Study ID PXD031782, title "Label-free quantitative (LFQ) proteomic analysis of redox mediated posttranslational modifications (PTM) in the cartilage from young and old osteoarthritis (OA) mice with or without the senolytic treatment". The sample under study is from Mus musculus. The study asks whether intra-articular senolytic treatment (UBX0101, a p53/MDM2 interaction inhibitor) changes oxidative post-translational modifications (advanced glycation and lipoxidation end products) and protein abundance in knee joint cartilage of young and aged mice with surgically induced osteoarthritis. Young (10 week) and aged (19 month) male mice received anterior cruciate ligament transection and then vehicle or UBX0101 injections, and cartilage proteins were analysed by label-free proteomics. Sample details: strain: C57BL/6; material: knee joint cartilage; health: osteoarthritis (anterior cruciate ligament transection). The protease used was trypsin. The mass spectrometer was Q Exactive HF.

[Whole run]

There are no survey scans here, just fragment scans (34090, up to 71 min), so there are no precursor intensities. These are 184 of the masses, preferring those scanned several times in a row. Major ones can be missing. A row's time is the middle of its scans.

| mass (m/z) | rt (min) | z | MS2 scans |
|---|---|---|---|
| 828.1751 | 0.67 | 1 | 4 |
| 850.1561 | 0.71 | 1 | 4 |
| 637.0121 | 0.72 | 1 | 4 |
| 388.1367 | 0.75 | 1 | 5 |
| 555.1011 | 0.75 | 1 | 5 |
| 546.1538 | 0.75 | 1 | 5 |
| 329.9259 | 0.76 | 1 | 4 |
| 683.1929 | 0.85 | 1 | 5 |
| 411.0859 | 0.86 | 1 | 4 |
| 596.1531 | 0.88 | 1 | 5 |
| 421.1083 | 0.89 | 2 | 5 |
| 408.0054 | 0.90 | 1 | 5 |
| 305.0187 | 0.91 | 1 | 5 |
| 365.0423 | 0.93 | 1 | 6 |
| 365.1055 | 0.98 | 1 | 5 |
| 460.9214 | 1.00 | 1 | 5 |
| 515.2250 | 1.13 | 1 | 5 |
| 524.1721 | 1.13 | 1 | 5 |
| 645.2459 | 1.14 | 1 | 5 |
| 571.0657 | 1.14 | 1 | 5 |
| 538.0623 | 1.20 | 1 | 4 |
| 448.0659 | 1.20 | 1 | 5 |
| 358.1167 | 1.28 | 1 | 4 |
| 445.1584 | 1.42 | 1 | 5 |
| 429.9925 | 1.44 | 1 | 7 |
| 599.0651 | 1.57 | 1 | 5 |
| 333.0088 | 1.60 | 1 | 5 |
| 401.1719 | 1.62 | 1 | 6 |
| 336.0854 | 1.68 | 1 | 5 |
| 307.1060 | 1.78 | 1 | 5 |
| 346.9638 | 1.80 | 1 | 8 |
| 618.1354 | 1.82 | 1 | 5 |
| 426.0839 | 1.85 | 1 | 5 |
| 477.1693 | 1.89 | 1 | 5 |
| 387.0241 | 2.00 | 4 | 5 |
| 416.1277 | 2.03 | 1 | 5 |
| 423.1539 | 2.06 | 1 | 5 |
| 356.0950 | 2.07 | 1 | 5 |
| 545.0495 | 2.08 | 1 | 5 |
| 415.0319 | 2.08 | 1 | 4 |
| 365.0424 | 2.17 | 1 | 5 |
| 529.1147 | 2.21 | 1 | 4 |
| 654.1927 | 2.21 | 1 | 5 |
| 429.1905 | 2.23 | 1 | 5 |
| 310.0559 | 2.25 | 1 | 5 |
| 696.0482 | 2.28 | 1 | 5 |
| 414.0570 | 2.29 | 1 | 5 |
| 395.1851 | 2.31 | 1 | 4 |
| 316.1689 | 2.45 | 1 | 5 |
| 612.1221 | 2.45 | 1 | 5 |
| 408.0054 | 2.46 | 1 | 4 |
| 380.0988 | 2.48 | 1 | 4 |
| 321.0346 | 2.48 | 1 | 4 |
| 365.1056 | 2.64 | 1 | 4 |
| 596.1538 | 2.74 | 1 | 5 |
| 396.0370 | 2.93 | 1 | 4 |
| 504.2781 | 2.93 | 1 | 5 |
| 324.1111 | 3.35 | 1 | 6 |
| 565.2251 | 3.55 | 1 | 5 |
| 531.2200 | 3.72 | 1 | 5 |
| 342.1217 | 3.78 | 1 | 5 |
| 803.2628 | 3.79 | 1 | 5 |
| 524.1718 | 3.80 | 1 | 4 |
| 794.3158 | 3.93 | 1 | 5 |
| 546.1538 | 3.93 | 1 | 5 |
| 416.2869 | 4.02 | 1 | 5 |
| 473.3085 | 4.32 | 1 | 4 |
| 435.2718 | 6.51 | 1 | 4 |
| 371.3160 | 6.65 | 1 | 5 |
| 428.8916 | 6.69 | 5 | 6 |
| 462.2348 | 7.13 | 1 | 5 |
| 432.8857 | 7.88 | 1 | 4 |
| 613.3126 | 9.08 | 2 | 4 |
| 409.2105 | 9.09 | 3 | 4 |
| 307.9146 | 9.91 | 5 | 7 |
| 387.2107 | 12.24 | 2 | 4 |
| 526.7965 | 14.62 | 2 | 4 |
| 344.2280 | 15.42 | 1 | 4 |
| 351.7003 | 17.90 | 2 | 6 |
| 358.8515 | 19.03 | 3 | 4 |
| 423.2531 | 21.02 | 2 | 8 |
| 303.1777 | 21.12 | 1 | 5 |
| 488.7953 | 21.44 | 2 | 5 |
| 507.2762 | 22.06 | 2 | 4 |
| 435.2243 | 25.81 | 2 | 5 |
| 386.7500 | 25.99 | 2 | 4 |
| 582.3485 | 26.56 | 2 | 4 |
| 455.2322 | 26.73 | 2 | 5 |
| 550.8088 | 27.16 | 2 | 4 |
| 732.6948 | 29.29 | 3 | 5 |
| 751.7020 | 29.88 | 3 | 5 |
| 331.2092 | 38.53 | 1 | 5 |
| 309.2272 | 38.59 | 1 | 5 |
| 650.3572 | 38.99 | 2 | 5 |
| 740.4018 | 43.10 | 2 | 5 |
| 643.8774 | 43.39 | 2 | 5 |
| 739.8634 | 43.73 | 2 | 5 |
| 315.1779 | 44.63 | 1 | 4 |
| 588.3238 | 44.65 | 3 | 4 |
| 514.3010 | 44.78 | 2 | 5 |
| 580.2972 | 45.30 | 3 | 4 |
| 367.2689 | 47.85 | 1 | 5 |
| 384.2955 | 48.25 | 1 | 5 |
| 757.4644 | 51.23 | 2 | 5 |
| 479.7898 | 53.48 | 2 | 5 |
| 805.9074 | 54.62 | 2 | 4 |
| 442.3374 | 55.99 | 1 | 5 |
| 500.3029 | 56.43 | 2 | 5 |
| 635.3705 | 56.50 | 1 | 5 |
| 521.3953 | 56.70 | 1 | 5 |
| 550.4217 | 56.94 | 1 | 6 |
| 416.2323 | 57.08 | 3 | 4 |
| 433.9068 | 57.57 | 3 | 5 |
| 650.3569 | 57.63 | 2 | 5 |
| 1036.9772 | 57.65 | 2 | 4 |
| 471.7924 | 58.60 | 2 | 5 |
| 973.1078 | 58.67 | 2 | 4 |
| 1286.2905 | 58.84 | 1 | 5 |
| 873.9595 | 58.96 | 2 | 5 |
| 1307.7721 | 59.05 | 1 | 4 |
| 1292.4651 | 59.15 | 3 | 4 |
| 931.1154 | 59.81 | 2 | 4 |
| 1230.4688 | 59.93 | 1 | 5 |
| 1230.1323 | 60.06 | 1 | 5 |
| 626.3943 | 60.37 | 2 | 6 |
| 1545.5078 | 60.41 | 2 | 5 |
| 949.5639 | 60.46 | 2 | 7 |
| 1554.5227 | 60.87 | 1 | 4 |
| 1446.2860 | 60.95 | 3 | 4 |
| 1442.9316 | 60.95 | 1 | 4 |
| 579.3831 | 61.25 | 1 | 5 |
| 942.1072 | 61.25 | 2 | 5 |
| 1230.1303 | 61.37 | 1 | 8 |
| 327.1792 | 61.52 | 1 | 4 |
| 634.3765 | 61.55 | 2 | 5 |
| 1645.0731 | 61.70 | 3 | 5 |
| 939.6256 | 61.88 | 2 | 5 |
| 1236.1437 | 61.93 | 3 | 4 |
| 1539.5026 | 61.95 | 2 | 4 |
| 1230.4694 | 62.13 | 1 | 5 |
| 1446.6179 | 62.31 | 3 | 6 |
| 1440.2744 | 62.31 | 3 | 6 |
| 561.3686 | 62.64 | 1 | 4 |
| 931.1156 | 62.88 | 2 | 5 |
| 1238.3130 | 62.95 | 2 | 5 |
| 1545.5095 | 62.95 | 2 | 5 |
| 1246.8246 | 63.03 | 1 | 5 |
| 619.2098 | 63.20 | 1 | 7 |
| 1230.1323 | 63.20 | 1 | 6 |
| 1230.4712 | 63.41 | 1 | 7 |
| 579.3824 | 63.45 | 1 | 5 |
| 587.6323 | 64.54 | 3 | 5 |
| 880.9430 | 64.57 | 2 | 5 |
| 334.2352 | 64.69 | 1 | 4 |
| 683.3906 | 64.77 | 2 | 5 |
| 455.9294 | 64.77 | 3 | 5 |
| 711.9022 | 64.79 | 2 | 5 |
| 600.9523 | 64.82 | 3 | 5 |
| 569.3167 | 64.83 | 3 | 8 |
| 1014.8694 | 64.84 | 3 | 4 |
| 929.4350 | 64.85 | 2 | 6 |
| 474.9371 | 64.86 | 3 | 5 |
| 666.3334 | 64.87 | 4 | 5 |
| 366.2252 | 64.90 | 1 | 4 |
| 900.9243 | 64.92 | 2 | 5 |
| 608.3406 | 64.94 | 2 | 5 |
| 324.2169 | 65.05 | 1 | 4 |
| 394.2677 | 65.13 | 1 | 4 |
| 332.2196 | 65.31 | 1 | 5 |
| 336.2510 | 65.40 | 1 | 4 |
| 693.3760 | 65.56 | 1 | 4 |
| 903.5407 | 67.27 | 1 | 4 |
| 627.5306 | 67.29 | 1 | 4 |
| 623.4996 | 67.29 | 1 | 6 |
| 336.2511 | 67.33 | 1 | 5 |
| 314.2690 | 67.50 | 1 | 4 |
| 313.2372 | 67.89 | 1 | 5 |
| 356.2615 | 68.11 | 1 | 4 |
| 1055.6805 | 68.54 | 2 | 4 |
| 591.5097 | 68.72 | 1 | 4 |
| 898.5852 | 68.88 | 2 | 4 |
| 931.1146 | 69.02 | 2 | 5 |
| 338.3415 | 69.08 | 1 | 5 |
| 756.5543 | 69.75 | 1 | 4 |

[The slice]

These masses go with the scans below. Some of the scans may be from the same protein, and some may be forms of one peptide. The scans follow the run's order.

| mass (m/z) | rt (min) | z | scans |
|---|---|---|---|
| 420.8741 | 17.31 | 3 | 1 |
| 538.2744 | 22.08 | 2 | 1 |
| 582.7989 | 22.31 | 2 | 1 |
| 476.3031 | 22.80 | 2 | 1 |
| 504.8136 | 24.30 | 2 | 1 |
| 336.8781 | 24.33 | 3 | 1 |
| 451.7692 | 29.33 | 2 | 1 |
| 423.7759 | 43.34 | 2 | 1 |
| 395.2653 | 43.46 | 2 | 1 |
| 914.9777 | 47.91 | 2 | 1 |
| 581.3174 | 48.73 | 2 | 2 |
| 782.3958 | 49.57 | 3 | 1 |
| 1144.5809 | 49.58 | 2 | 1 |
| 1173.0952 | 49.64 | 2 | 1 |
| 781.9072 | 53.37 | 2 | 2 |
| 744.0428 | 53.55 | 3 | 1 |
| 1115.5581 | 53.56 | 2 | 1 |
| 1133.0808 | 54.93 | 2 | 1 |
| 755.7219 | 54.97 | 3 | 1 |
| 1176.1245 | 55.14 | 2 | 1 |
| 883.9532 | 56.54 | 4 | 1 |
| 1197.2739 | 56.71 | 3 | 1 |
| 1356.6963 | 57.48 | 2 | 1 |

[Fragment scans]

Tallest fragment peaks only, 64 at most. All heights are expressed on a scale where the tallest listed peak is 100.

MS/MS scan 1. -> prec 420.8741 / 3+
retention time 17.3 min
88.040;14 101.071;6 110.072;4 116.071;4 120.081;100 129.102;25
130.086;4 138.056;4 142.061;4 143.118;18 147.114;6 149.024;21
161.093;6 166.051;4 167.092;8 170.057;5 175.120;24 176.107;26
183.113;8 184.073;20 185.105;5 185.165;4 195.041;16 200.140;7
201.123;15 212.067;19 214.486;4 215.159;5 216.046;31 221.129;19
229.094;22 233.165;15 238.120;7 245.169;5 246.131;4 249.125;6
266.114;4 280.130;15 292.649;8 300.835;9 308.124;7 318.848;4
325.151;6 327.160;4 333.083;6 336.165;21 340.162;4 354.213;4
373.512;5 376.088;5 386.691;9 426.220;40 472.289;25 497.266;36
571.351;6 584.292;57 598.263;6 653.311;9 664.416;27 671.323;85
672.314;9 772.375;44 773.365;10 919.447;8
Candidates: {"NNLFTSSAGH[Carbamidomethyl]R": "90%"}
From: Collagen alpha-3(VI) chain (Col6a3, E9PWQ3)
Explained peaks: 175.120 [y1], 185.105 [y2++], 426.220 [y3], 497.266 [y4], 584.292 [y5], 292.649 [y5++], 671.323 [y6], 336.165 [y6++], 772.375 [y7], 386.691 [y7++], 919.447 [y8], 229.094 [b2], 653.311 [y6-H2O], 327.160 [y6-H2O++], 212.067 [b2-NH3], 325.151 [b3-NH3], 221.129 [FT-CO internal], 249.125 [FT internal], 110.072 [Imm-H], 120.081 [Imm-F]

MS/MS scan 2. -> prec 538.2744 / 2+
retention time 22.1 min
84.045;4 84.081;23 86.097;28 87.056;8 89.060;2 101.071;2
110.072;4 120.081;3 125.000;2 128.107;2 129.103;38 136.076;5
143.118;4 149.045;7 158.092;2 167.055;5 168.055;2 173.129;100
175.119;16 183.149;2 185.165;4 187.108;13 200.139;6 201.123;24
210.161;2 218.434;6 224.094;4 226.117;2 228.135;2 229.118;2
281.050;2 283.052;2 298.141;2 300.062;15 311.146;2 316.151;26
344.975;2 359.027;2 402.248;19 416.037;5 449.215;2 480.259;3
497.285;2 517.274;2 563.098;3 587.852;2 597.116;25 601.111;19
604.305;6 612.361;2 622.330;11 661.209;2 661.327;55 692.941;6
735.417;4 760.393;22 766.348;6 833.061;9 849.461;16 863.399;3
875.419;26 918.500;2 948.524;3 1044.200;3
Candidates: {"SLDVGSDNIR": "99%"}
From: Collagen alpha-3(VI) chain (Col6a3, E9PWQ3)
Explained peaks: 175.119 [y1], 402.248 [y3], 517.274 [y4], 604.305 [y5], 661.327 [y6], 760.393 [y7], 875.419 [y8], 201.123 [b2], 316.151 [b3], 158.092 [y1-NH3], 298.141 [b3-H2O], 173.129 [a2], 200.139 [NI-CO internal], 228.135 [NI internal], 229.118 [LD internal], 86.097 [Imm-L/I], 87.056 [Imm-N]

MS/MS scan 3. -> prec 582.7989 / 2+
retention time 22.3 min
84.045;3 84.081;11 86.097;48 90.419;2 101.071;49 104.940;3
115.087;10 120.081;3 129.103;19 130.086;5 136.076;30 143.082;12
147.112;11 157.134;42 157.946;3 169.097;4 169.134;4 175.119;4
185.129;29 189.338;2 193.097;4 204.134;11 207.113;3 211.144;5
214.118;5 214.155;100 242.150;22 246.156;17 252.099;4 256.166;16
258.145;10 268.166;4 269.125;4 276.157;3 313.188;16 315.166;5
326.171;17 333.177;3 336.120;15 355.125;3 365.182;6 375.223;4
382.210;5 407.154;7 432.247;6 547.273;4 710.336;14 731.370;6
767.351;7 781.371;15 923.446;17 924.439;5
Candidates: {"[Carbamidomethyl]-ALAAAGYDVEK": "75%", "other": "25%"}
From: Histone H1.2 (H1-2, P15864) (or a close relative), if the peptide is right
Explained peaks: 147.112 [y1], 276.157 [y2], 375.223 [y3], 710.336 [y6], 781.371 [y7], 923.446 [y9], 242.150 [b2], 313.188 [b3], 129.103 [y1-H2O], 130.086 [y1-NH3], 258.145 [y2-H2O], 101.071 [a1], 214.155 [a2], 115.087 [AA-CO internal], 143.082 [AA internal], 157.134 [LA-CO internal], 185.129 [LA internal], 214.118 [AAA internal], 256.166 [LAA internal], 336.120 [GYD internal], 407.154 [AGYD internal], 84.045 [Imm-E-H2O], 84.081 [Imm-K-NH3], 86.097 [Imm-L/I], 136.076 [Imm-Y]

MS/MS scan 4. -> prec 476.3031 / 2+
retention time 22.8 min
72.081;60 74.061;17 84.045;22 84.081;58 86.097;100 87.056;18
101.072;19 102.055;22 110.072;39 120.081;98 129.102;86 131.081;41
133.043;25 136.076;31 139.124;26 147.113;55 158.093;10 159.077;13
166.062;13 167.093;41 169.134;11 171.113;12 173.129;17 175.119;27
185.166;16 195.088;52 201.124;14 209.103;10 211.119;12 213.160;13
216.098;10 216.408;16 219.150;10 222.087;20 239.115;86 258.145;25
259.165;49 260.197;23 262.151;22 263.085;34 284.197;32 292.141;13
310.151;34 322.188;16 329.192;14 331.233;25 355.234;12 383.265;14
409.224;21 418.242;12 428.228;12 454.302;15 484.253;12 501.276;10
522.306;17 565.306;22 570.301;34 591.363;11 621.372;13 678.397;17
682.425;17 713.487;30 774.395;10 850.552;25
Candidates: {"THAVLVALK": "99%"}
From: Proteasome subunit alpha type-1 (Psma1, Q9R1P4)
Explained peaks: 147.113 [y1], 260.197 [y2], 331.233 [y3], 713.487 [y7], 850.552 [y8], 239.115 [b2], 310.151 [b3], 409.224 [b4], 522.306 [b5], 621.372 [b6], 129.102 [y1-H2O], 292.141 [b3-H2O], 74.061 [a1], 211.119 [a2], 284.197 [AVL internal], 383.265 [AVLV internal], 72.081 [Imm-V], 84.081 [Imm-K-NH3], 86.097 [Imm-L/I], 110.072 [Imm-H]

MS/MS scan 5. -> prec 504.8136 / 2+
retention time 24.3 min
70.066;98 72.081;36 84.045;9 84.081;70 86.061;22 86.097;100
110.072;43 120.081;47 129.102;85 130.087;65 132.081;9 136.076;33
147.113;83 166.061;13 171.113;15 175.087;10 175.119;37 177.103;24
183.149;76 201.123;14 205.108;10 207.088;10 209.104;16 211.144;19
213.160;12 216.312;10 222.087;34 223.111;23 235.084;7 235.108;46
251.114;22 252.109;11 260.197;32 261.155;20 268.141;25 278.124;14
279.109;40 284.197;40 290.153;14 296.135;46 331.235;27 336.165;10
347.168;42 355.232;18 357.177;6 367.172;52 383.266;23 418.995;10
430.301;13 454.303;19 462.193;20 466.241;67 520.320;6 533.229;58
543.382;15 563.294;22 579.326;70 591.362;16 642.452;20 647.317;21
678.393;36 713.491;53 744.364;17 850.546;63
Compared with scan 4, this peptide measures about 57.02 Da heavier. The peaks in common include that scan's y1, y2, y3, y7 and y8. Moved by the same mass: that scan's b2 to 296.135, b3 to 367.172, b4 to 466.241, b5 to 579.326, b6 to 678.393.
Candidates: {"[Carbamidomethyl]-THAVLVALK": "90%"}
From: Proteasome subunit alpha type-1 (Psma1, Q9R1P4)
Explained peaks: 147.113 [y1], 260.197 [y2], 331.235 [y3], 430.301 [y4], 543.382 [y5], 642.452 [y6], 713.491 [y7], 850.546 [y8], 296.135 [b2], 367.172 [b3], 466.241 [b4], 579.326 [b5], 678.393 [b6], 129.102 [y1-H2O], 130.087 [y1-NH3], 278.124 [b2-H2O], 268.141 [a2], 171.113 [AV internal], 209.104 [HA internal], 213.160 [VL internal], 284.197 [AVL internal], 383.266 [AVLV internal], 72.081 [Imm-V], 84.081 [Imm-K-NH3], 86.097 [Imm-L/I], 110.072 [Imm-H]

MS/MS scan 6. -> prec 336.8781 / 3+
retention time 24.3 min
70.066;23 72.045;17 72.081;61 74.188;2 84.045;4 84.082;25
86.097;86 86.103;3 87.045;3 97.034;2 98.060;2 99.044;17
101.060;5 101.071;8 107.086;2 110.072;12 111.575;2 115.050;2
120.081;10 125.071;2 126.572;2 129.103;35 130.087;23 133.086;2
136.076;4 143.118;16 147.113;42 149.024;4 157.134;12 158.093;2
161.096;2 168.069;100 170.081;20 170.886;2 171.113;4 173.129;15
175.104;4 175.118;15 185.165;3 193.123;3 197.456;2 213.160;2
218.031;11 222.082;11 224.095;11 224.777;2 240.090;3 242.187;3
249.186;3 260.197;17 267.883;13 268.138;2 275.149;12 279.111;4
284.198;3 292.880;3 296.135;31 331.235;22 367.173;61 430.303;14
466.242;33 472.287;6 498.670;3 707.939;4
Same neutral mass as scan 5, at another charge and at about the same time. The peaks in common include scan 5's b2, b3, b4, y1, y2, y3 and y4.
Candidates: {"[Carbamidomethyl]-THAVLVALK": "55%", "TH[Carbamidomethyl]AVLVALK": "15%", "other": "30%"}
Same sequence; the site is what is uncertain.
From: Proteasome subunit alpha type-1 (Psma1, Q9R1P4), if the peptide is right
Explained peaks, taking the likeliest candidate: 147.113 [y1], 260.197 [y2], 331.235 [y3], 430.303 [y4], 296.135 [b2], 367.173 [b3], 466.242 [b4], 129.103 [y1-H2O], 130.087 [y1-NH3], 242.187 [y2-H2O], 268.138 [a2], 143.118 [AV-CO internal], 171.113 [AV internal], 185.165 [VL-CO internal], 213.160 [VL internal], 284.198 [AVL internal], 72.081 [Imm-V], 84.082 [Imm-K-NH3], 86.097 [Imm-L/I], 110.072 [Imm-H]

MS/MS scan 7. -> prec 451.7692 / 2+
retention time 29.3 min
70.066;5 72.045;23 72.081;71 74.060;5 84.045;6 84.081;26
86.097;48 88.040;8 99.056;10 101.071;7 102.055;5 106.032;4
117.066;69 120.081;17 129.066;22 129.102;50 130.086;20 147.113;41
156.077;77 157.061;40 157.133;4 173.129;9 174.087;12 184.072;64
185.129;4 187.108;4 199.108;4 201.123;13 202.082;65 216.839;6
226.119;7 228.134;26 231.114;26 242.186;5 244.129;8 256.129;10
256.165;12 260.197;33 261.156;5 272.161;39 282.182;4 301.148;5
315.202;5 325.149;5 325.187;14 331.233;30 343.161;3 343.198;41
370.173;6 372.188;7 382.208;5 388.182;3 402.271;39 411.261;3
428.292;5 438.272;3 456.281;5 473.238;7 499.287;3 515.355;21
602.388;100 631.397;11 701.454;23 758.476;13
Candidates: {"[Carbamidomethyl]-SGVSLAALK": "90%"}
From: Histone H1.2 (H1-2, P15864) (or a close relative)
Explained peaks: 147.113 [y1], 260.197 [y2], 331.233 [y3], 402.271 [y4], 515.355 [y5], 602.388 [y6], 701.454 [y7], 758.476 [y8], 202.082 [b2], 301.148 [b3], 388.182 [b4], 129.102 [y1-H2O], 130.086 [y1-NH3], 242.186 [y2-H2O], 184.072 [b2-H2O], 370.173 [b4-H2O], 117.066 [a1], 174.087 [a2], 157.133 [LA-CO internal], 173.129 [SL-CO internal], 185.129 [LA internal], 187.108 [VS internal], 201.123 [SL internal], 226.119 [GVS-H2O internal], 244.129 [GVS internal], 256.165 [LAA internal], 272.161 [SLA internal], 343.198 [SLAA internal], 72.081 [Imm-V], 84.081 [Imm-K-NH3], 86.097 [Imm-L/I]

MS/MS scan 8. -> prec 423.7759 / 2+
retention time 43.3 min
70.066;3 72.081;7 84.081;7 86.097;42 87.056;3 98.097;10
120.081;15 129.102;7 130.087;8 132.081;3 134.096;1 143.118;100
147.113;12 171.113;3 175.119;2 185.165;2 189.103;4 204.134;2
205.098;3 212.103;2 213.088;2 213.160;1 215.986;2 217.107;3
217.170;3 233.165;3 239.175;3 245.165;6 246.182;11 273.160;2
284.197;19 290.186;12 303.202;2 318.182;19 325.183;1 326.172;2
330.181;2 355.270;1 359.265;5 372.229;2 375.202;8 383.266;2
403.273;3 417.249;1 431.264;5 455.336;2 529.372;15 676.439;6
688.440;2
Candidates: {"[Carbamidomethyl]-LFGLLVK": "90%"}
From: Vesicle-fusing ATPase (Nsf, P46460) (or a close relative)
Explained peaks: 147.113 [y1], 246.182 [y2], 359.265 [y3], 529.372 [y5], 676.439 [y6], 171.113 [b1], 318.182 [b2], 375.202 [b3], 129.102 [y1-H2O], 130.087 [y1-NH3], 143.118 [a1], 290.186 [a2], 185.165 [LV-CO internal], 205.098 [FG internal], 213.160 [LV internal], 284.197 [GLL internal], 383.266 [GLLV internal], 431.264 [FGLL internal], 72.081 [Imm-V], 84.081 [Imm-K-NH3], 86.097 [Imm-L/I], 120.081 [Imm-F]

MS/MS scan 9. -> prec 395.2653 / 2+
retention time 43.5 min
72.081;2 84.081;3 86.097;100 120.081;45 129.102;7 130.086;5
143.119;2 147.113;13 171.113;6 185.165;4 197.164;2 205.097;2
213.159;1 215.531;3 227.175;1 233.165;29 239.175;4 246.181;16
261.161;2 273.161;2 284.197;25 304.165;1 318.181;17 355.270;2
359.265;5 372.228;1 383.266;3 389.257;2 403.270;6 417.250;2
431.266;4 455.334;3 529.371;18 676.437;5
Compared with scan 8, this peptide measures about 57.02 Da lighter. The peaks in common include scan 8's y1, y2, y3, y5 and y6. Shifted by that mass: that scan's b2 to 261.161, b3 to 318.181.
Candidates: {"LFGLLVK": "99%"}
From: Vesicle-fusing ATPase (Nsf, P46460) (or a close relative)
Explained peaks: 147.113 [y1], 246.181 [y2], 359.265 [y3], 529.371 [y5], 676.437 [y6], 261.161 [b2], 318.181 [b3], 431.266 [b4], 129.102 [y1-H2O], 130.086 [y1-NH3], 233.165 [a2], 403.270 [a4], 143.119 [GL-CO internal], 171.113 [GL internal], 185.165 [LV-CO internal], 205.097 [FG internal], 213.159 [LV internal], 227.175 [LL internal], 284.197 [GLL internal], 383.266 [GLLV internal], 72.081 [Imm-V], 84.081 [Imm-K-NH3], 86.097 [Imm-L/I], 120.081 [Imm-F]

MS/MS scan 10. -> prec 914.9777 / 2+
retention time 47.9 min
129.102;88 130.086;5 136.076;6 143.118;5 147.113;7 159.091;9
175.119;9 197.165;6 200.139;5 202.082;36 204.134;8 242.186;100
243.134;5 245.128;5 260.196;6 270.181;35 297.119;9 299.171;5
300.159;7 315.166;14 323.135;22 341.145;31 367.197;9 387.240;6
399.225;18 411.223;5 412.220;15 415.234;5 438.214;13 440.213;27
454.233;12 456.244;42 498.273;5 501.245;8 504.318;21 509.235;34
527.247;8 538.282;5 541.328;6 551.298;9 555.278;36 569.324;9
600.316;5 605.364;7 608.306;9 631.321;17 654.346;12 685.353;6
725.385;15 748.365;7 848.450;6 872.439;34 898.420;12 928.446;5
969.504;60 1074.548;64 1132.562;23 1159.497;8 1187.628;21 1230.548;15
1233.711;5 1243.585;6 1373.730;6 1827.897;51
Candidates: {"[Carbamidomethyl]-VLEGLQYPFAVTSYGK": "75%", "other": "25%"}
From: Nidogen-1 (Nid1, P10493), if the peptide is right
Explained peaks: 147.113 [y1], 204.134 [y2], 367.197 [y3], 454.233 [y4], 555.278 [y5], 654.346 [y6], 725.385 [y7], 969.504 [y9], 1132.562 [y10], 270.181 [b2], 399.225 [b3], 456.244 [b4], 569.324 [b5], 130.086 [y1-NH3], 1243.585 [y11-NH3], 129.102 [a1], 242.186 [a2], 243.134 [LE internal], 245.128 [PF internal], 299.171 [GLQ internal], 415.234 [PFAV internal], 136.076 [Imm-Y]

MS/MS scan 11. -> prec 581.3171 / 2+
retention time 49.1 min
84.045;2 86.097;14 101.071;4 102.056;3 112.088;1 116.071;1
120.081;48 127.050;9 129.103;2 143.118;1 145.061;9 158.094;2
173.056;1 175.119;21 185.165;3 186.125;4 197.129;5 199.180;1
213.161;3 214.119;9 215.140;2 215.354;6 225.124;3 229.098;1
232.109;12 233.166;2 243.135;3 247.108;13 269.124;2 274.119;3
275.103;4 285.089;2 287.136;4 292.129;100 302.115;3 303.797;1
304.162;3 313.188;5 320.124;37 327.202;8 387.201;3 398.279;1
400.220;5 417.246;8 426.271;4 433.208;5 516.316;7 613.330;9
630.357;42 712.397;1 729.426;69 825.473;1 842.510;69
Candidates: {"[Carbamidomethyl]-DFLVNVLER": "80%", "D[Carbamidomethyl]FLVNVLER": "5%"}
Same sequence; the site is what is uncertain.
From: Collagen alpha-3(VI) chain (Col6a3, E9PWQ3)
Explained peaks, taking the likeliest candidate: 175.119 [y1], 304.162 [y2], 417.246 [y3], 516.316 [y4], 630.357 [y5], 729.426 [y6], 842.510 [y7], 173.056 [b1], 320.124 [b2], 433.208 [b3], 158.094 [y1-NH3], 287.136 [y2-NH3], 400.220 [y3-NH3], 613.330 [y5-NH3], 712.397 [y6-NH3], 302.115 [b2-H2O], 145.061 [a1], 292.129 [a2], 185.165 [LV-CO internal], 186.125 [VN-CO internal], 213.161 [LV internal], 214.119 [VN internal], 215.140 [LE-CO internal], 225.124 [LE-H2O internal], 243.135 [LE internal], 313.188 [VNV internal], 327.202 [LVN internal], 426.271 [LVNV internal], 84.045 [Imm-E-H2O], 86.097 [Imm-L/I], 102.056 [Imm-E], 112.088 [Imm-R-NH3], 120.081 [Imm-F]

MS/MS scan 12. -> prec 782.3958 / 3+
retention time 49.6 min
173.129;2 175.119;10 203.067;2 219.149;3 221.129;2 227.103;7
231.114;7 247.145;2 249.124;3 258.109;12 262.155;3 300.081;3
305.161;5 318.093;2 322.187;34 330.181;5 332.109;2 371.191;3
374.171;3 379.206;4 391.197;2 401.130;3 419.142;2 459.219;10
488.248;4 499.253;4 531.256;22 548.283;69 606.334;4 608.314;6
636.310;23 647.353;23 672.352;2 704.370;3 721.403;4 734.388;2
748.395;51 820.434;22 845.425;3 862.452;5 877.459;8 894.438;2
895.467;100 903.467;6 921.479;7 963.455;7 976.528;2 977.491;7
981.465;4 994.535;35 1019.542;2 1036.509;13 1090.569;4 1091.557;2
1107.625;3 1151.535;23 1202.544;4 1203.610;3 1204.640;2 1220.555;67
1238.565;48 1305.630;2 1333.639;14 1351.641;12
Candidates: {"[Carbamidomethyl]-AELQHIATDDSLVFTVPEFR": "55%", "AE[Carbamidomethyl]LQHIATDDSLVFTVPEFR": "10%", "other": "35%"}
Same sequence; the site is what is uncertain.
From: Collagen alpha-3(VI) chain (Col6a3, E9PWQ3), if the peptide is right
Explained peaks, taking the likeliest candidate: 175.119 [y1], 322.187 [y2], 548.283 [y4], 647.353 [y5], 748.395 [y6], 895.467 [y7], 994.535 [y8], 1107.625 [y9], 258.109 [b2], 371.191 [b3], 499.253 [b4], 636.310 [b5], 820.434 [b7], 921.479 [b8], 1036.509 [b9], 1151.535 [b10], 1238.565 [b11], 1351.641 [b12], 305.161 [y2-NH3], 531.256 [y4-NH3], 877.459 [y7-H2O], 976.528 [y8-H2O], 903.467 [b8-H2O], 1220.555 [b11-H2O], 1333.639 [b12-H2O], 608.314 [a5], 203.067 [DS internal], 219.149 [VF-CO internal], 221.129 [FT-CO internal], 227.103 [PE internal], 231.114 [FT-H2O internal], 247.145 [VF internal], 249.124 [FT internal], 300.081 [DDS-H2O internal], 318.093 [DDS internal], 332.109 [TDD internal], 374.171 [PEF internal], 379.206 [LQH internal], 419.142 [TDDS internal]

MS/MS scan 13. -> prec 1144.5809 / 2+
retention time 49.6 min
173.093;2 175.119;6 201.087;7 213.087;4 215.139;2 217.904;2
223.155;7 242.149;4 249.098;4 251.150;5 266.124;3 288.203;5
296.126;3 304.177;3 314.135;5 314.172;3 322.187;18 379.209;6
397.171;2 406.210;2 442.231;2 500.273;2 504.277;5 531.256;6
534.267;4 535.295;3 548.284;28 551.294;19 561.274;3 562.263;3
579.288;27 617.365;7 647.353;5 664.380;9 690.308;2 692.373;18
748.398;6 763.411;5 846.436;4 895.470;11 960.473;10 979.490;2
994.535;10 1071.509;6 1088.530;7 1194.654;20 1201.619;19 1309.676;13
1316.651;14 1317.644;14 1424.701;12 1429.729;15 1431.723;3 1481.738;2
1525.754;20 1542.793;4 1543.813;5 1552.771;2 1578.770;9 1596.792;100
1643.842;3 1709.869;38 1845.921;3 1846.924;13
Candidates: {"AELQHIATDDSLVFTVPEFR": "99%"}
From: Collagen alpha-3(VI) chain (Col6a3, E9PWQ3)
Explained peaks: 175.119 [y1], 322.187 [y2], 548.284 [y4], 647.353 [y5], 748.398 [y6], 895.470 [y7], 994.535 [y8], 1194.654 [y10], 1309.676 [y11], 1424.701 [y12], 1525.754 [y13], 1596.792 [y14], 1709.869 [y15], 1846.924 [y16], 201.087 [b2], 314.172 [b3], 442.231 [b4], 579.288 [b5], 692.373 [b6], 763.411 [b7], 979.490 [b9], 304.177 [y2-H2O], 531.256 [y4-NH3], 1578.770 [y14-H2O], 561.274 [b5-H2O], 562.263 [b5-NH3], 173.093 [a2], 551.294 [a5], 664.380 [a6], 223.155 [HI-CO internal], 242.149 [LQ internal], 251.150 [HI internal], 266.124 [QH internal], 379.209 [LQH internal]

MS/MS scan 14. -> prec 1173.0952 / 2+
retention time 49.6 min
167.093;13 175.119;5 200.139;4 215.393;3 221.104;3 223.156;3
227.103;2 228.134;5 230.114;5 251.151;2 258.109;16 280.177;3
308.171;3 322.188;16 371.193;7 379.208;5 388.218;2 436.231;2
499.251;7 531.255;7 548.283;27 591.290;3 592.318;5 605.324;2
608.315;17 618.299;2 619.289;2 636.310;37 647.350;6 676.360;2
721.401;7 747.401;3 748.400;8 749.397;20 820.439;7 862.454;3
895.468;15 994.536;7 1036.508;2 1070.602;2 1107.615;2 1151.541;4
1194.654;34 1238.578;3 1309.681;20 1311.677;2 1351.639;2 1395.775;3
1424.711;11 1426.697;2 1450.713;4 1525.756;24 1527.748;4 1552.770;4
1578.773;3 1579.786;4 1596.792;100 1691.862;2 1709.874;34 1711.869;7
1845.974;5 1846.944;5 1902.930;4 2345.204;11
Relative to scan 13, the neutral mass is about 57.03 Da heavier. The peaks in common include that scan's y8, y10, y11, y12, y13, y14, y15 and y16. Shifted by that mass: scan 13's b2 to 258.109, b3 to 371.193, b4 to 499.251, b5 to 636.310, b6 to 749.397.
Candidates: {"[Carbamidomethyl]-AELQHIATDDSLVFTVPEFR": "75%", "other": "25%"}
From: Collagen alpha-3(VI) chain (Col6a3, E9PWQ3), if the peptide is right
Explained peaks: 175.119 [y1], 322.188 [y2], 548.283 [y4], 647.350 [y5], 748.400 [y6], 895.468 [y7], 994.536 [y8], 1107.615 [y9], 1194.654 [y10], 1309.681 [y11], 1424.711 [y12], 1525.756 [y13], 1596.792 [y14], 1709.874 [y15], 1846.944 [y16], 258.109 [b2], 371.193 [b3], 499.251 [b4], 636.310 [b5], 749.397 [b6], 820.439 [b7], 1036.508 [b9], 1151.541 [b10], 1351.639 [b12], 1450.713 [b13], 531.255 [y4-NH3], 1578.773 [y14-H2O], 1691.862 [y15-H2O], 618.299 [b5-H2O], 619.289 [b5-NH3], 1579.786 [b14-H2O], 230.114 [a2], 608.315 [a5], 721.401 [a6], 223.156 [HI-CO internal], 227.103 [PE internal], 251.151 [HI internal], 379.208 [LQH internal]

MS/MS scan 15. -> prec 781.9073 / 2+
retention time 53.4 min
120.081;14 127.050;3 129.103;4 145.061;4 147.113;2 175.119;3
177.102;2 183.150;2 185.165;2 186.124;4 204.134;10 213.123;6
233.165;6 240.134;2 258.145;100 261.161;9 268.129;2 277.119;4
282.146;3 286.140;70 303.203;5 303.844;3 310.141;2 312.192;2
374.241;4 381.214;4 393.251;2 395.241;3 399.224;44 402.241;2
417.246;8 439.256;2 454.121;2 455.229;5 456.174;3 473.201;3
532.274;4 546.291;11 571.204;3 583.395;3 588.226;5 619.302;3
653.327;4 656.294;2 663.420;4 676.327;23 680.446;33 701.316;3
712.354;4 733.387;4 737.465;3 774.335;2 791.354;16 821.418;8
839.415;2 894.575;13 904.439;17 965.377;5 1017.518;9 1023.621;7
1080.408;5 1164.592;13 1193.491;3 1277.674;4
Candidates: {"[Carbamidomethyl]-DIIFLLDGSDNVGK": "70%", "other": "30%"}
From: Collagen alpha-3(VI) chain (Col6a3, E9PWQ3), if the peptide is right
Explained peaks: 147.113 [y1], 204.134 [y2], 303.203 [y3], 417.246 [y4], 532.274 [y5], 619.302 [y6], 676.327 [y7], 791.354 [y8], 904.439 [y9], 1017.518 [y10], 1164.592 [y11], 1277.674 [y12], 286.140 [b2], 399.224 [b3], 546.291 [b4], 129.103 [y1-H2O], 186.124 [y2-H2O], 268.129 [b2-H2O], 381.214 [b3-H2O], 145.061 [a1], 258.145 [a2], 233.165 [IF-CO internal], 261.161 [IF internal], 374.241 [IIF internal], 120.081 [Imm-F]

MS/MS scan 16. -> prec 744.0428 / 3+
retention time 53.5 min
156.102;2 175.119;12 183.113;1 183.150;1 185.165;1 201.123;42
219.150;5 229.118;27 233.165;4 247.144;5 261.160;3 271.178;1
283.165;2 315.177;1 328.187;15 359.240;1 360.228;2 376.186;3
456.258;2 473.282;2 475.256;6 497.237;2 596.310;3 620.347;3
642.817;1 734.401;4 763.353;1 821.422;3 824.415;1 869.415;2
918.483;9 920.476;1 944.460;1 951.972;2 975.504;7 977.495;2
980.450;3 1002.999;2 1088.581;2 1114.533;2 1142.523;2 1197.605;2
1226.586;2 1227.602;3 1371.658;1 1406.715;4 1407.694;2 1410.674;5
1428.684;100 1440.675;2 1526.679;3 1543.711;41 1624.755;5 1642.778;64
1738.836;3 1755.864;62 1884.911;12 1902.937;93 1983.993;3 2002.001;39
Candidates: unidentified

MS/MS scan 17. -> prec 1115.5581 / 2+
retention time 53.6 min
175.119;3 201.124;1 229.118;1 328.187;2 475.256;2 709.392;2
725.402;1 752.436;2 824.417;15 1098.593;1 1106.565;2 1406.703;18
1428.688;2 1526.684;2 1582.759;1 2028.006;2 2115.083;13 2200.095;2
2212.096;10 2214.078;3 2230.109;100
Candidates: {"DIVFLVDGSSSLGPSNFNAIR, carrying a sodium ion in place of a proton (+21.982 Da) at an undetermined site": "40%", "other": "60%"}
From: Collagen alpha-3(VI) chain (Col6a3, E9PWQ3), if the peptide is right
Explained peaks: 175.119 [y1], 1406.703 [y14], 2115.083 [y20], 229.118 [b2], 328.187 [b3], 475.256 [b4], 824.417 [b7], 1526.684 [y15-NH3], 201.124 [a2], 1106.565 [precursor-H2O++], 2230.109 [precursor]

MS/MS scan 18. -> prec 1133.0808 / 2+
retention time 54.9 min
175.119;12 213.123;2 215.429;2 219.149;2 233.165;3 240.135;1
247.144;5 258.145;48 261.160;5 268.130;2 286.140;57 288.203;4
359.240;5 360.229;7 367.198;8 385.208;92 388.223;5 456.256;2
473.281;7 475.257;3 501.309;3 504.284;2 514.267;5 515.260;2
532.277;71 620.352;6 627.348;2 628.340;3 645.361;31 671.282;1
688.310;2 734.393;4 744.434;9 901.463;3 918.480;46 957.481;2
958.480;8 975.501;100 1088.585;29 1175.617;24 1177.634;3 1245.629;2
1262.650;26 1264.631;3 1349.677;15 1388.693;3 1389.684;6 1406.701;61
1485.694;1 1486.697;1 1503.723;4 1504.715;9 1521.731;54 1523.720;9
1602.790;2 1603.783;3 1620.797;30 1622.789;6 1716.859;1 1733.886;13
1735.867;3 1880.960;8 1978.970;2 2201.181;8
Candidates: {"[Carbamidomethyl]-DIVFLVDGSSSLGPSNFNAIR": "55%", "D[Carbamidomethyl]IVFLVDGSSSLGPSNFNAIR": "10%", "other": "35%"}
Same sequence; the site is what is uncertain.
From: Collagen alpha-3(VI) chain (Col6a3, E9PWQ3), if the peptide is right
Explained peaks, taking the likeliest candidate: 175.119 [y1], 288.203 [y2], 359.240 [y3], 473.281 [y4], 620.352 [y5], 734.393 [y6], 918.480 [y8], 975.501 [y9], 1088.585 [y10], 1175.617 [y11], 1262.650 [y12], 1349.677 [y13], 1406.701 [y14], 1521.731 [y15], 1620.797 [y16], 1733.886 [y17], 1880.960 [y18], 286.140 [b2], 385.208 [b3], 532.277 [b4], 645.361 [b5], 744.434 [b6], 456.256 [y4-NH3], 958.480 [y9-NH3], 1245.629 [y12-NH3], 1388.693 [y14-H2O], 1389.684 [y14-NH3], 1503.723 [y15-H2O], 1504.715 [y15-NH3], 1602.790 [y16-H2O], 1603.783 [y16-NH3], 1716.859 [y17-NH3], 268.130 [b2-H2O], 367.198 [b3-H2O], 514.267 [b4-H2O], 627.348 [b5-H2O], 258.145 [a2], 504.284 [a4], 219.149 [VF-CO internal], 233.165 [FL-CO internal], 247.144 [VF internal], 261.160 [FL internal], 360.229 [IVF internal], 475.257 [FLVD internal]

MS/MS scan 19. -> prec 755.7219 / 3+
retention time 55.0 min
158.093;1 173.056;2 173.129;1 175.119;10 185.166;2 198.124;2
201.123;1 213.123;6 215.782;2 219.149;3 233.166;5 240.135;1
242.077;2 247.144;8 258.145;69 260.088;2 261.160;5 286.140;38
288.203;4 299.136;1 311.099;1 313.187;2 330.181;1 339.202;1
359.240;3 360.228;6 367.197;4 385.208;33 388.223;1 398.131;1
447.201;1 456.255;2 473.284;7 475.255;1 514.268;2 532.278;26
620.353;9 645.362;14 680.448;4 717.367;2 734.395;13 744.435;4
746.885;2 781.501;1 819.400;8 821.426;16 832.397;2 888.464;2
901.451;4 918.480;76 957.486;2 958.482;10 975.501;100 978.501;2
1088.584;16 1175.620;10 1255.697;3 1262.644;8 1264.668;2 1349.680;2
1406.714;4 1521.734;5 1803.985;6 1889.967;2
Candidates: {"[Carbamidomethyl]-DIVFLVDGSSSLGPSNFNAIR": "85%", "other": "15%"}
From: Collagen alpha-3(VI) chain (Col6a3, E9PWQ3)
Explained peaks: 175.119 [y1], 288.203 [y2], 359.240 [y3], 473.284 [y4], 620.353 [y5], 734.395 [y6], 821.426 [y7], 918.480 [y8], 975.501 [y9], 1088.584 [y10], 1175.620 [y11], 1262.644 [y12], 1349.680 [y13], 1406.714 [y14], 1521.734 [y15], 173.056 [b1], 286.140 [b2], 385.208 [b3], 532.278 [b4], 645.362 [b5], 744.435 [b6], 158.093 [y1-NH3], 456.255 [y4-NH3], 717.367 [y6-NH3], 901.451 [y8-NH3], 957.486 [y9-H2O], 958.482 [y9-NH3], 367.197 [b3-H2O], 514.268 [b4-H2O], 258.145 [a2], 173.129 [SL-CO internal], 201.123 [SL internal], 219.149 [VF-CO internal], 233.166 [FL-CO internal], 242.077 [DGS-H2O internal], 247.144 [VF internal], 260.088 [DGS internal], 261.160 [FL internal], 299.136 [PSN internal], 360.228 [IVF internal], 447.201 [NFNA internal], 475.255 [FLVD internal]

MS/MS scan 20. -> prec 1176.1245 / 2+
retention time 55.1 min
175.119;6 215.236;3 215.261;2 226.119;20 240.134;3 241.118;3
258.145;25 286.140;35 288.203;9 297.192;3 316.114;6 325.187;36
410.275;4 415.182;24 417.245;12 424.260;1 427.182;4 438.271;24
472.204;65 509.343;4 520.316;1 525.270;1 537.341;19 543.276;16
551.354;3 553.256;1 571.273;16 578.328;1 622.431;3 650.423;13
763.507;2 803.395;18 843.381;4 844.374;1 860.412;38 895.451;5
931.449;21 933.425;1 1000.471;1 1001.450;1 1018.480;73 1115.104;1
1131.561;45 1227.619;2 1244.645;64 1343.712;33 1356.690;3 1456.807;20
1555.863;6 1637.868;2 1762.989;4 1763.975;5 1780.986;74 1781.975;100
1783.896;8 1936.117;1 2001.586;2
Candidates: {"[Carbamidomethyl]-VEEGVPQVLVLISAGPSSDEIR": "75%", "other": "25%"}
From: Collagen alpha-3(VI) chain (Col6a3, E9PWQ3), if the peptide is right
Explained peaks: 175.119 [y1], 288.203 [y2], 417.245 [y3], 803.395 [y7], 860.412 [y8], 931.449 [y9], 1018.480 [y10], 1131.561 [y11], 1244.645 [y12], 1343.712 [y13], 1456.807 [y14], 1555.863 [y15], 1780.986 [y17], 286.140 [b2], 415.182 [b3], 472.204 [b4], 571.273 [b5], 895.451 [b8], 843.381 [y8-NH3], 1000.471 [y10-H2O], 1001.450 [y10-NH3], 1227.619 [y12-NH3], 1762.989 [y17-H2O], 553.256 [b5-H2O], 258.145 [a2], 543.276 [a5], 226.119 [PQ internal], 316.114 [EEG internal], 325.187 [VPQ internal], 438.271 [PQVL internal], 537.341 [PQVLV internal], 650.423 [PQVLVL internal], 1781.975 [y17 iso1]

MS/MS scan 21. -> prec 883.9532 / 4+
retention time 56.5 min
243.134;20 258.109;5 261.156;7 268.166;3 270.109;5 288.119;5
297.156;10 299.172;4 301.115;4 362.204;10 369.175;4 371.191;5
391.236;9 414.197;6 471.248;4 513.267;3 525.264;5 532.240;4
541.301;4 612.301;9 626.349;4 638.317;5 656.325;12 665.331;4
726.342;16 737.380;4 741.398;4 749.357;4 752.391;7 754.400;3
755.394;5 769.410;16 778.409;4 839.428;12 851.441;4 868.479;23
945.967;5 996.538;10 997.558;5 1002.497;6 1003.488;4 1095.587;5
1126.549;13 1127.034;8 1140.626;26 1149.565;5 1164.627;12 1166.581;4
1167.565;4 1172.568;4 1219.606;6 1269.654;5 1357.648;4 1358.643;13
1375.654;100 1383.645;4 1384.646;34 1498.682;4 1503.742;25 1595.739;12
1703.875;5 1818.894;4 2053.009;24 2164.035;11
Candidates: {"LEIGQDLVQVSVAQYADTVKPEFYLNSYTNK": "99%"}
From: Collagen alpha-3(VI) chain (Col6a3, E9PWQ3)
Explained peaks: 261.156 [y2], 362.204 [y3], 525.264 [y4], 612.301 [y5], 726.342 [y6], 839.428 [y7], 1002.497 [y8], 1149.565 [y9], 1375.654 [y11], 1503.742 [y12], 1703.875 [y14], 1818.894 [y15], 2053.009 [y17], 1126.549 [y19++], 1219.606 [y21++], 243.134 [b2], 541.301 [b5], 656.325 [b6], 769.410 [b7], 868.479 [b8], 996.538 [b9], 1357.648 [y11-H2O], 2164.035 [y18-NH3], 1167.565 [y20-NH3++], 638.317 [b6-H2O], 1164.627 [b11-H2O], 270.109 [ADT-H2O internal], 288.119 [ADT internal], 299.172 [IGQ internal], 301.115 [GQD internal], 414.197 [IGQD internal]

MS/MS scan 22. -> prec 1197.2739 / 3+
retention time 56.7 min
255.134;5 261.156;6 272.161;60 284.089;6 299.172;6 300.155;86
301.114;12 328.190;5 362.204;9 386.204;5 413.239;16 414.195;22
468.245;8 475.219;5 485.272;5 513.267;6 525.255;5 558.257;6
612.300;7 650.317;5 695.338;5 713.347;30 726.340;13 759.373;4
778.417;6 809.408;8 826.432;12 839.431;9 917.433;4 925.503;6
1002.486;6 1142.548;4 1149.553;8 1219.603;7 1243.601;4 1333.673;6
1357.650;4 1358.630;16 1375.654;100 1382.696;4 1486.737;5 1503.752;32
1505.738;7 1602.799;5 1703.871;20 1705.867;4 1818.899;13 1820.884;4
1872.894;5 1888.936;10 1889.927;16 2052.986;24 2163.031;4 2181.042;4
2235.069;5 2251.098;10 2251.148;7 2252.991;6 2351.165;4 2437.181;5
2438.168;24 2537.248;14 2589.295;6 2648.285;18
Compared with scan 21, this peptide measures about 57.02 Da heavier. Shared peaks include scan 21's y8, y9, y11, y12, y14, y15, y17 and y21++. Moved by the same mass: that scan's b2 to 300.155, b6 to 713.347, b7 to 826.432, b8 to 925.503.
Candidates: {"[Carbamidomethyl]-LEIGQDLVQVSVAQYADTVKPEFYLNSYTNK": "65%", "LE[Carbamidomethyl]IGQDLVQVSVAQYADTVKPEFYLNSYTNK": "5%", "other": "30%"}
Same sequence; the site is what is uncertain.
From: Collagen alpha-3(VI) chain (Col6a3, E9PWQ3), if the peptide is right
Explained peaks, taking the likeliest candidate: 261.156 [y2], 362.204 [y3], 612.300 [y5], 726.340 [y6], 839.431 [y7], 1002.486 [y8], 1149.553 [y9], 1375.654 [y11], 1503.752 [y12], 1602.799 [y13], 1703.871 [y14], 1818.899 [y15], 1889.927 [y16], 2052.986 [y17], 2181.042 [y18], 2351.165 [y20], 2438.168 [y21], 1219.603 [y21++], 2537.248 [y22], 1382.696 [y24++], 300.155 [b2], 413.239 [b3], 713.347 [b6], 826.432 [b7], 925.503 [b8], 1357.650 [y11-H2O], 1358.630 [y11-NH3], 1486.737 [y12-NH3], 1872.894 [y16-NH3], 2163.031 [y18-H2O], 2235.069 [y19-NH3], 2648.285 [y23-NH3], 695.338 [b6-H2O], 809.408 [b7-NH3], 272.161 [a2], 299.172 [IGQ internal], 301.114 [GQD internal], 328.190 [DLV internal], 386.204 [SVAQ internal], 414.195 [IGQD internal], 650.317 [PEFYL internal]

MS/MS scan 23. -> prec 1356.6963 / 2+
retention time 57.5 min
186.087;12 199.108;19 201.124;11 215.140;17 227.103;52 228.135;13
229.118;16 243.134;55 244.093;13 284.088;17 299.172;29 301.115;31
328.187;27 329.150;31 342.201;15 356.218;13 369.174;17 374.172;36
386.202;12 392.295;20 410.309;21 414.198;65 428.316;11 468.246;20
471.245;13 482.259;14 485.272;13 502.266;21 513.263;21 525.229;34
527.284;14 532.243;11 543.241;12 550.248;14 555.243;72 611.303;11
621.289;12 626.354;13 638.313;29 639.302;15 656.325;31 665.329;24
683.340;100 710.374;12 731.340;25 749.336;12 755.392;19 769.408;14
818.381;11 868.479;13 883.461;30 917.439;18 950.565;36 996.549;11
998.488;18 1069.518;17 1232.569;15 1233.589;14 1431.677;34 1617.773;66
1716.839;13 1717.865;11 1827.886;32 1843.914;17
Relative to scan 21, this peptide measures about 820.41 Da lighter. Recurring here: scan 21's b2, b6, b7, b8 and b9. Moved by the same mass: scan 21's y9 to 329.150 (y2 here), y11 to 555.243 (y4 here), y12 to 683.340 (y5 here), y14 to 883.461 (y7 here), y15 to 998.488 (y8 here).
Candidates: {"LEIGQDLVQVSVAQYADTVKPEFY": "99%"}
From: Collagen alpha-3(VI) chain (Col6a3, E9PWQ3)
Explained peaks: 329.150 [y2], 555.243 [y4], 683.340 [y5], 883.461 [y7], 998.488 [y8], 1069.518 [y9], 1232.569 [y10], 1431.677 [y12], 1617.773 [y14], 1716.839 [y15], 243.134 [b2], 356.218 [b3], 656.325 [b6], 769.408 [b7], 868.479 [b8], 996.549 [b9], 665.329 [y5-H2O], 1827.886 [y16-NH3], 638.313 [b6-H2O], 639.302 [b6-NH3], 215.140 [a2], 186.087 [GQ internal], 199.108 [PE-CO internal], 201.124 [TV internal], 227.103 [PE internal], 228.135 [VQ internal], 229.118 [DL internal], 244.093 [QD internal], 299.172 [IGQ internal], 301.115 [GQD internal], 328.187 [DLV internal], 374.172 [PEF internal], 386.202 [SVAQ internal], 414.198 [IGQD internal], 502.266 [KPEF internal]

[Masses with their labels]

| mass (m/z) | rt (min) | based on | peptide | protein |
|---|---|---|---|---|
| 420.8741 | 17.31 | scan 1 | NNLFTSSAGH[Carbamidomethyl]R | Col6a3 |
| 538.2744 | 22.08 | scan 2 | SLDVGSDNIR | Col6a3 |
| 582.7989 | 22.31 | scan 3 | [Carbamidomethyl]-ALAAAGYDVEK (uncertain) | H1-2 (or a close relative), if the peptide is right |
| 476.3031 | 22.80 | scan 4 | THAVLVALK | Psma1 |
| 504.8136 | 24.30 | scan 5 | [Carbamidomethyl]-THAVLVALK | Psma1 |
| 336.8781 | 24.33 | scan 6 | [Carbamidomethyl]-THAVLVALK (uncertain) | Psma1, if the peptide is right |
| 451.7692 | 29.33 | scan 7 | [Carbamidomethyl]-SGVSLAALK | H1-2 (or a close relative) |
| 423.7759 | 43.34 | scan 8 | [Carbamidomethyl]-LFGLLVK | Nsf (or a close relative) |
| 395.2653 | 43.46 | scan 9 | LFGLLVK | Nsf (or a close relative) |
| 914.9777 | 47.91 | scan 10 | [Carbamidomethyl]-VLEGLQYPFAVTSYGK (uncertain) | Nid1, if the peptide is right |
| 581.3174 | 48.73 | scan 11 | [Carbamidomethyl]-DFLVNVLER (site uncertain) | Col6a3 |
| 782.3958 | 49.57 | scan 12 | [Carbamidomethyl]-AELQHIATDDSLVFTVPEFR (uncertain) | Col6a3, if the peptide is right |
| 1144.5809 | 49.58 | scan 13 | AELQHIATDDSLVFTVPEFR | Col6a3 |
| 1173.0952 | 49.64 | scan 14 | [Carbamidomethyl]-AELQHIATDDSLVFTVPEFR (uncertain) | Col6a3, if the peptide is right |
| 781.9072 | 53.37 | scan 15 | [Carbamidomethyl]-DIIFLLDGSDNVGK (uncertain) | Col6a3, if the peptide is right |
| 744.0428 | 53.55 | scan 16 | unassigned | - |
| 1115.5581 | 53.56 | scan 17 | DIVFLVDGSSSLGPSNFNAIR with a sodium ion in place of a proton (+21.982 Da) (unlocalised) (only a guess) | Col6a3, if the peptide is right |
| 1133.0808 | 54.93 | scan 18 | [Carbamidomethyl]-DIVFLVDGSSSLGPSNFNAIR (uncertain) | Col6a3, if the peptide is right |
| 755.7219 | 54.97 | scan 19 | [Carbamidomethyl]-DIVFLVDGSSSLGPSNFNAIR | Col6a3 |
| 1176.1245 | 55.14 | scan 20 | [Carbamidomethyl]-VEEGVPQVLVLISAGPSSDEIR (uncertain) | Col6a3, if the peptide is right |
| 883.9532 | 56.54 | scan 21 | LEIGQDLVQVSVAQYADTVKPEFYLNSYTNK | Col6a3 |
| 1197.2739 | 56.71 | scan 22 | [Carbamidomethyl]-LEIGQDLVQVSVAQYADTVKPEFYLNSYTNK (uncertain) | Col6a3, if the peptide is right |
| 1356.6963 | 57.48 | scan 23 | LEIGQDLVQVSVAQYADTVKPEFY | Col6a3 |

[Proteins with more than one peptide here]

- Scans 1, 2, 11, 13, 19, 21 and 23: 7 peptides of Collagen alpha-3(VI) chain (Col6a3, E9PWQ3). These scans cover residues 262-270, 386-405, 444-464, 474-504, 533-543 and 667-676 of its 3284 residues. Scans 12, 14, 15, 17, 18, 20 and 22 may belong here too.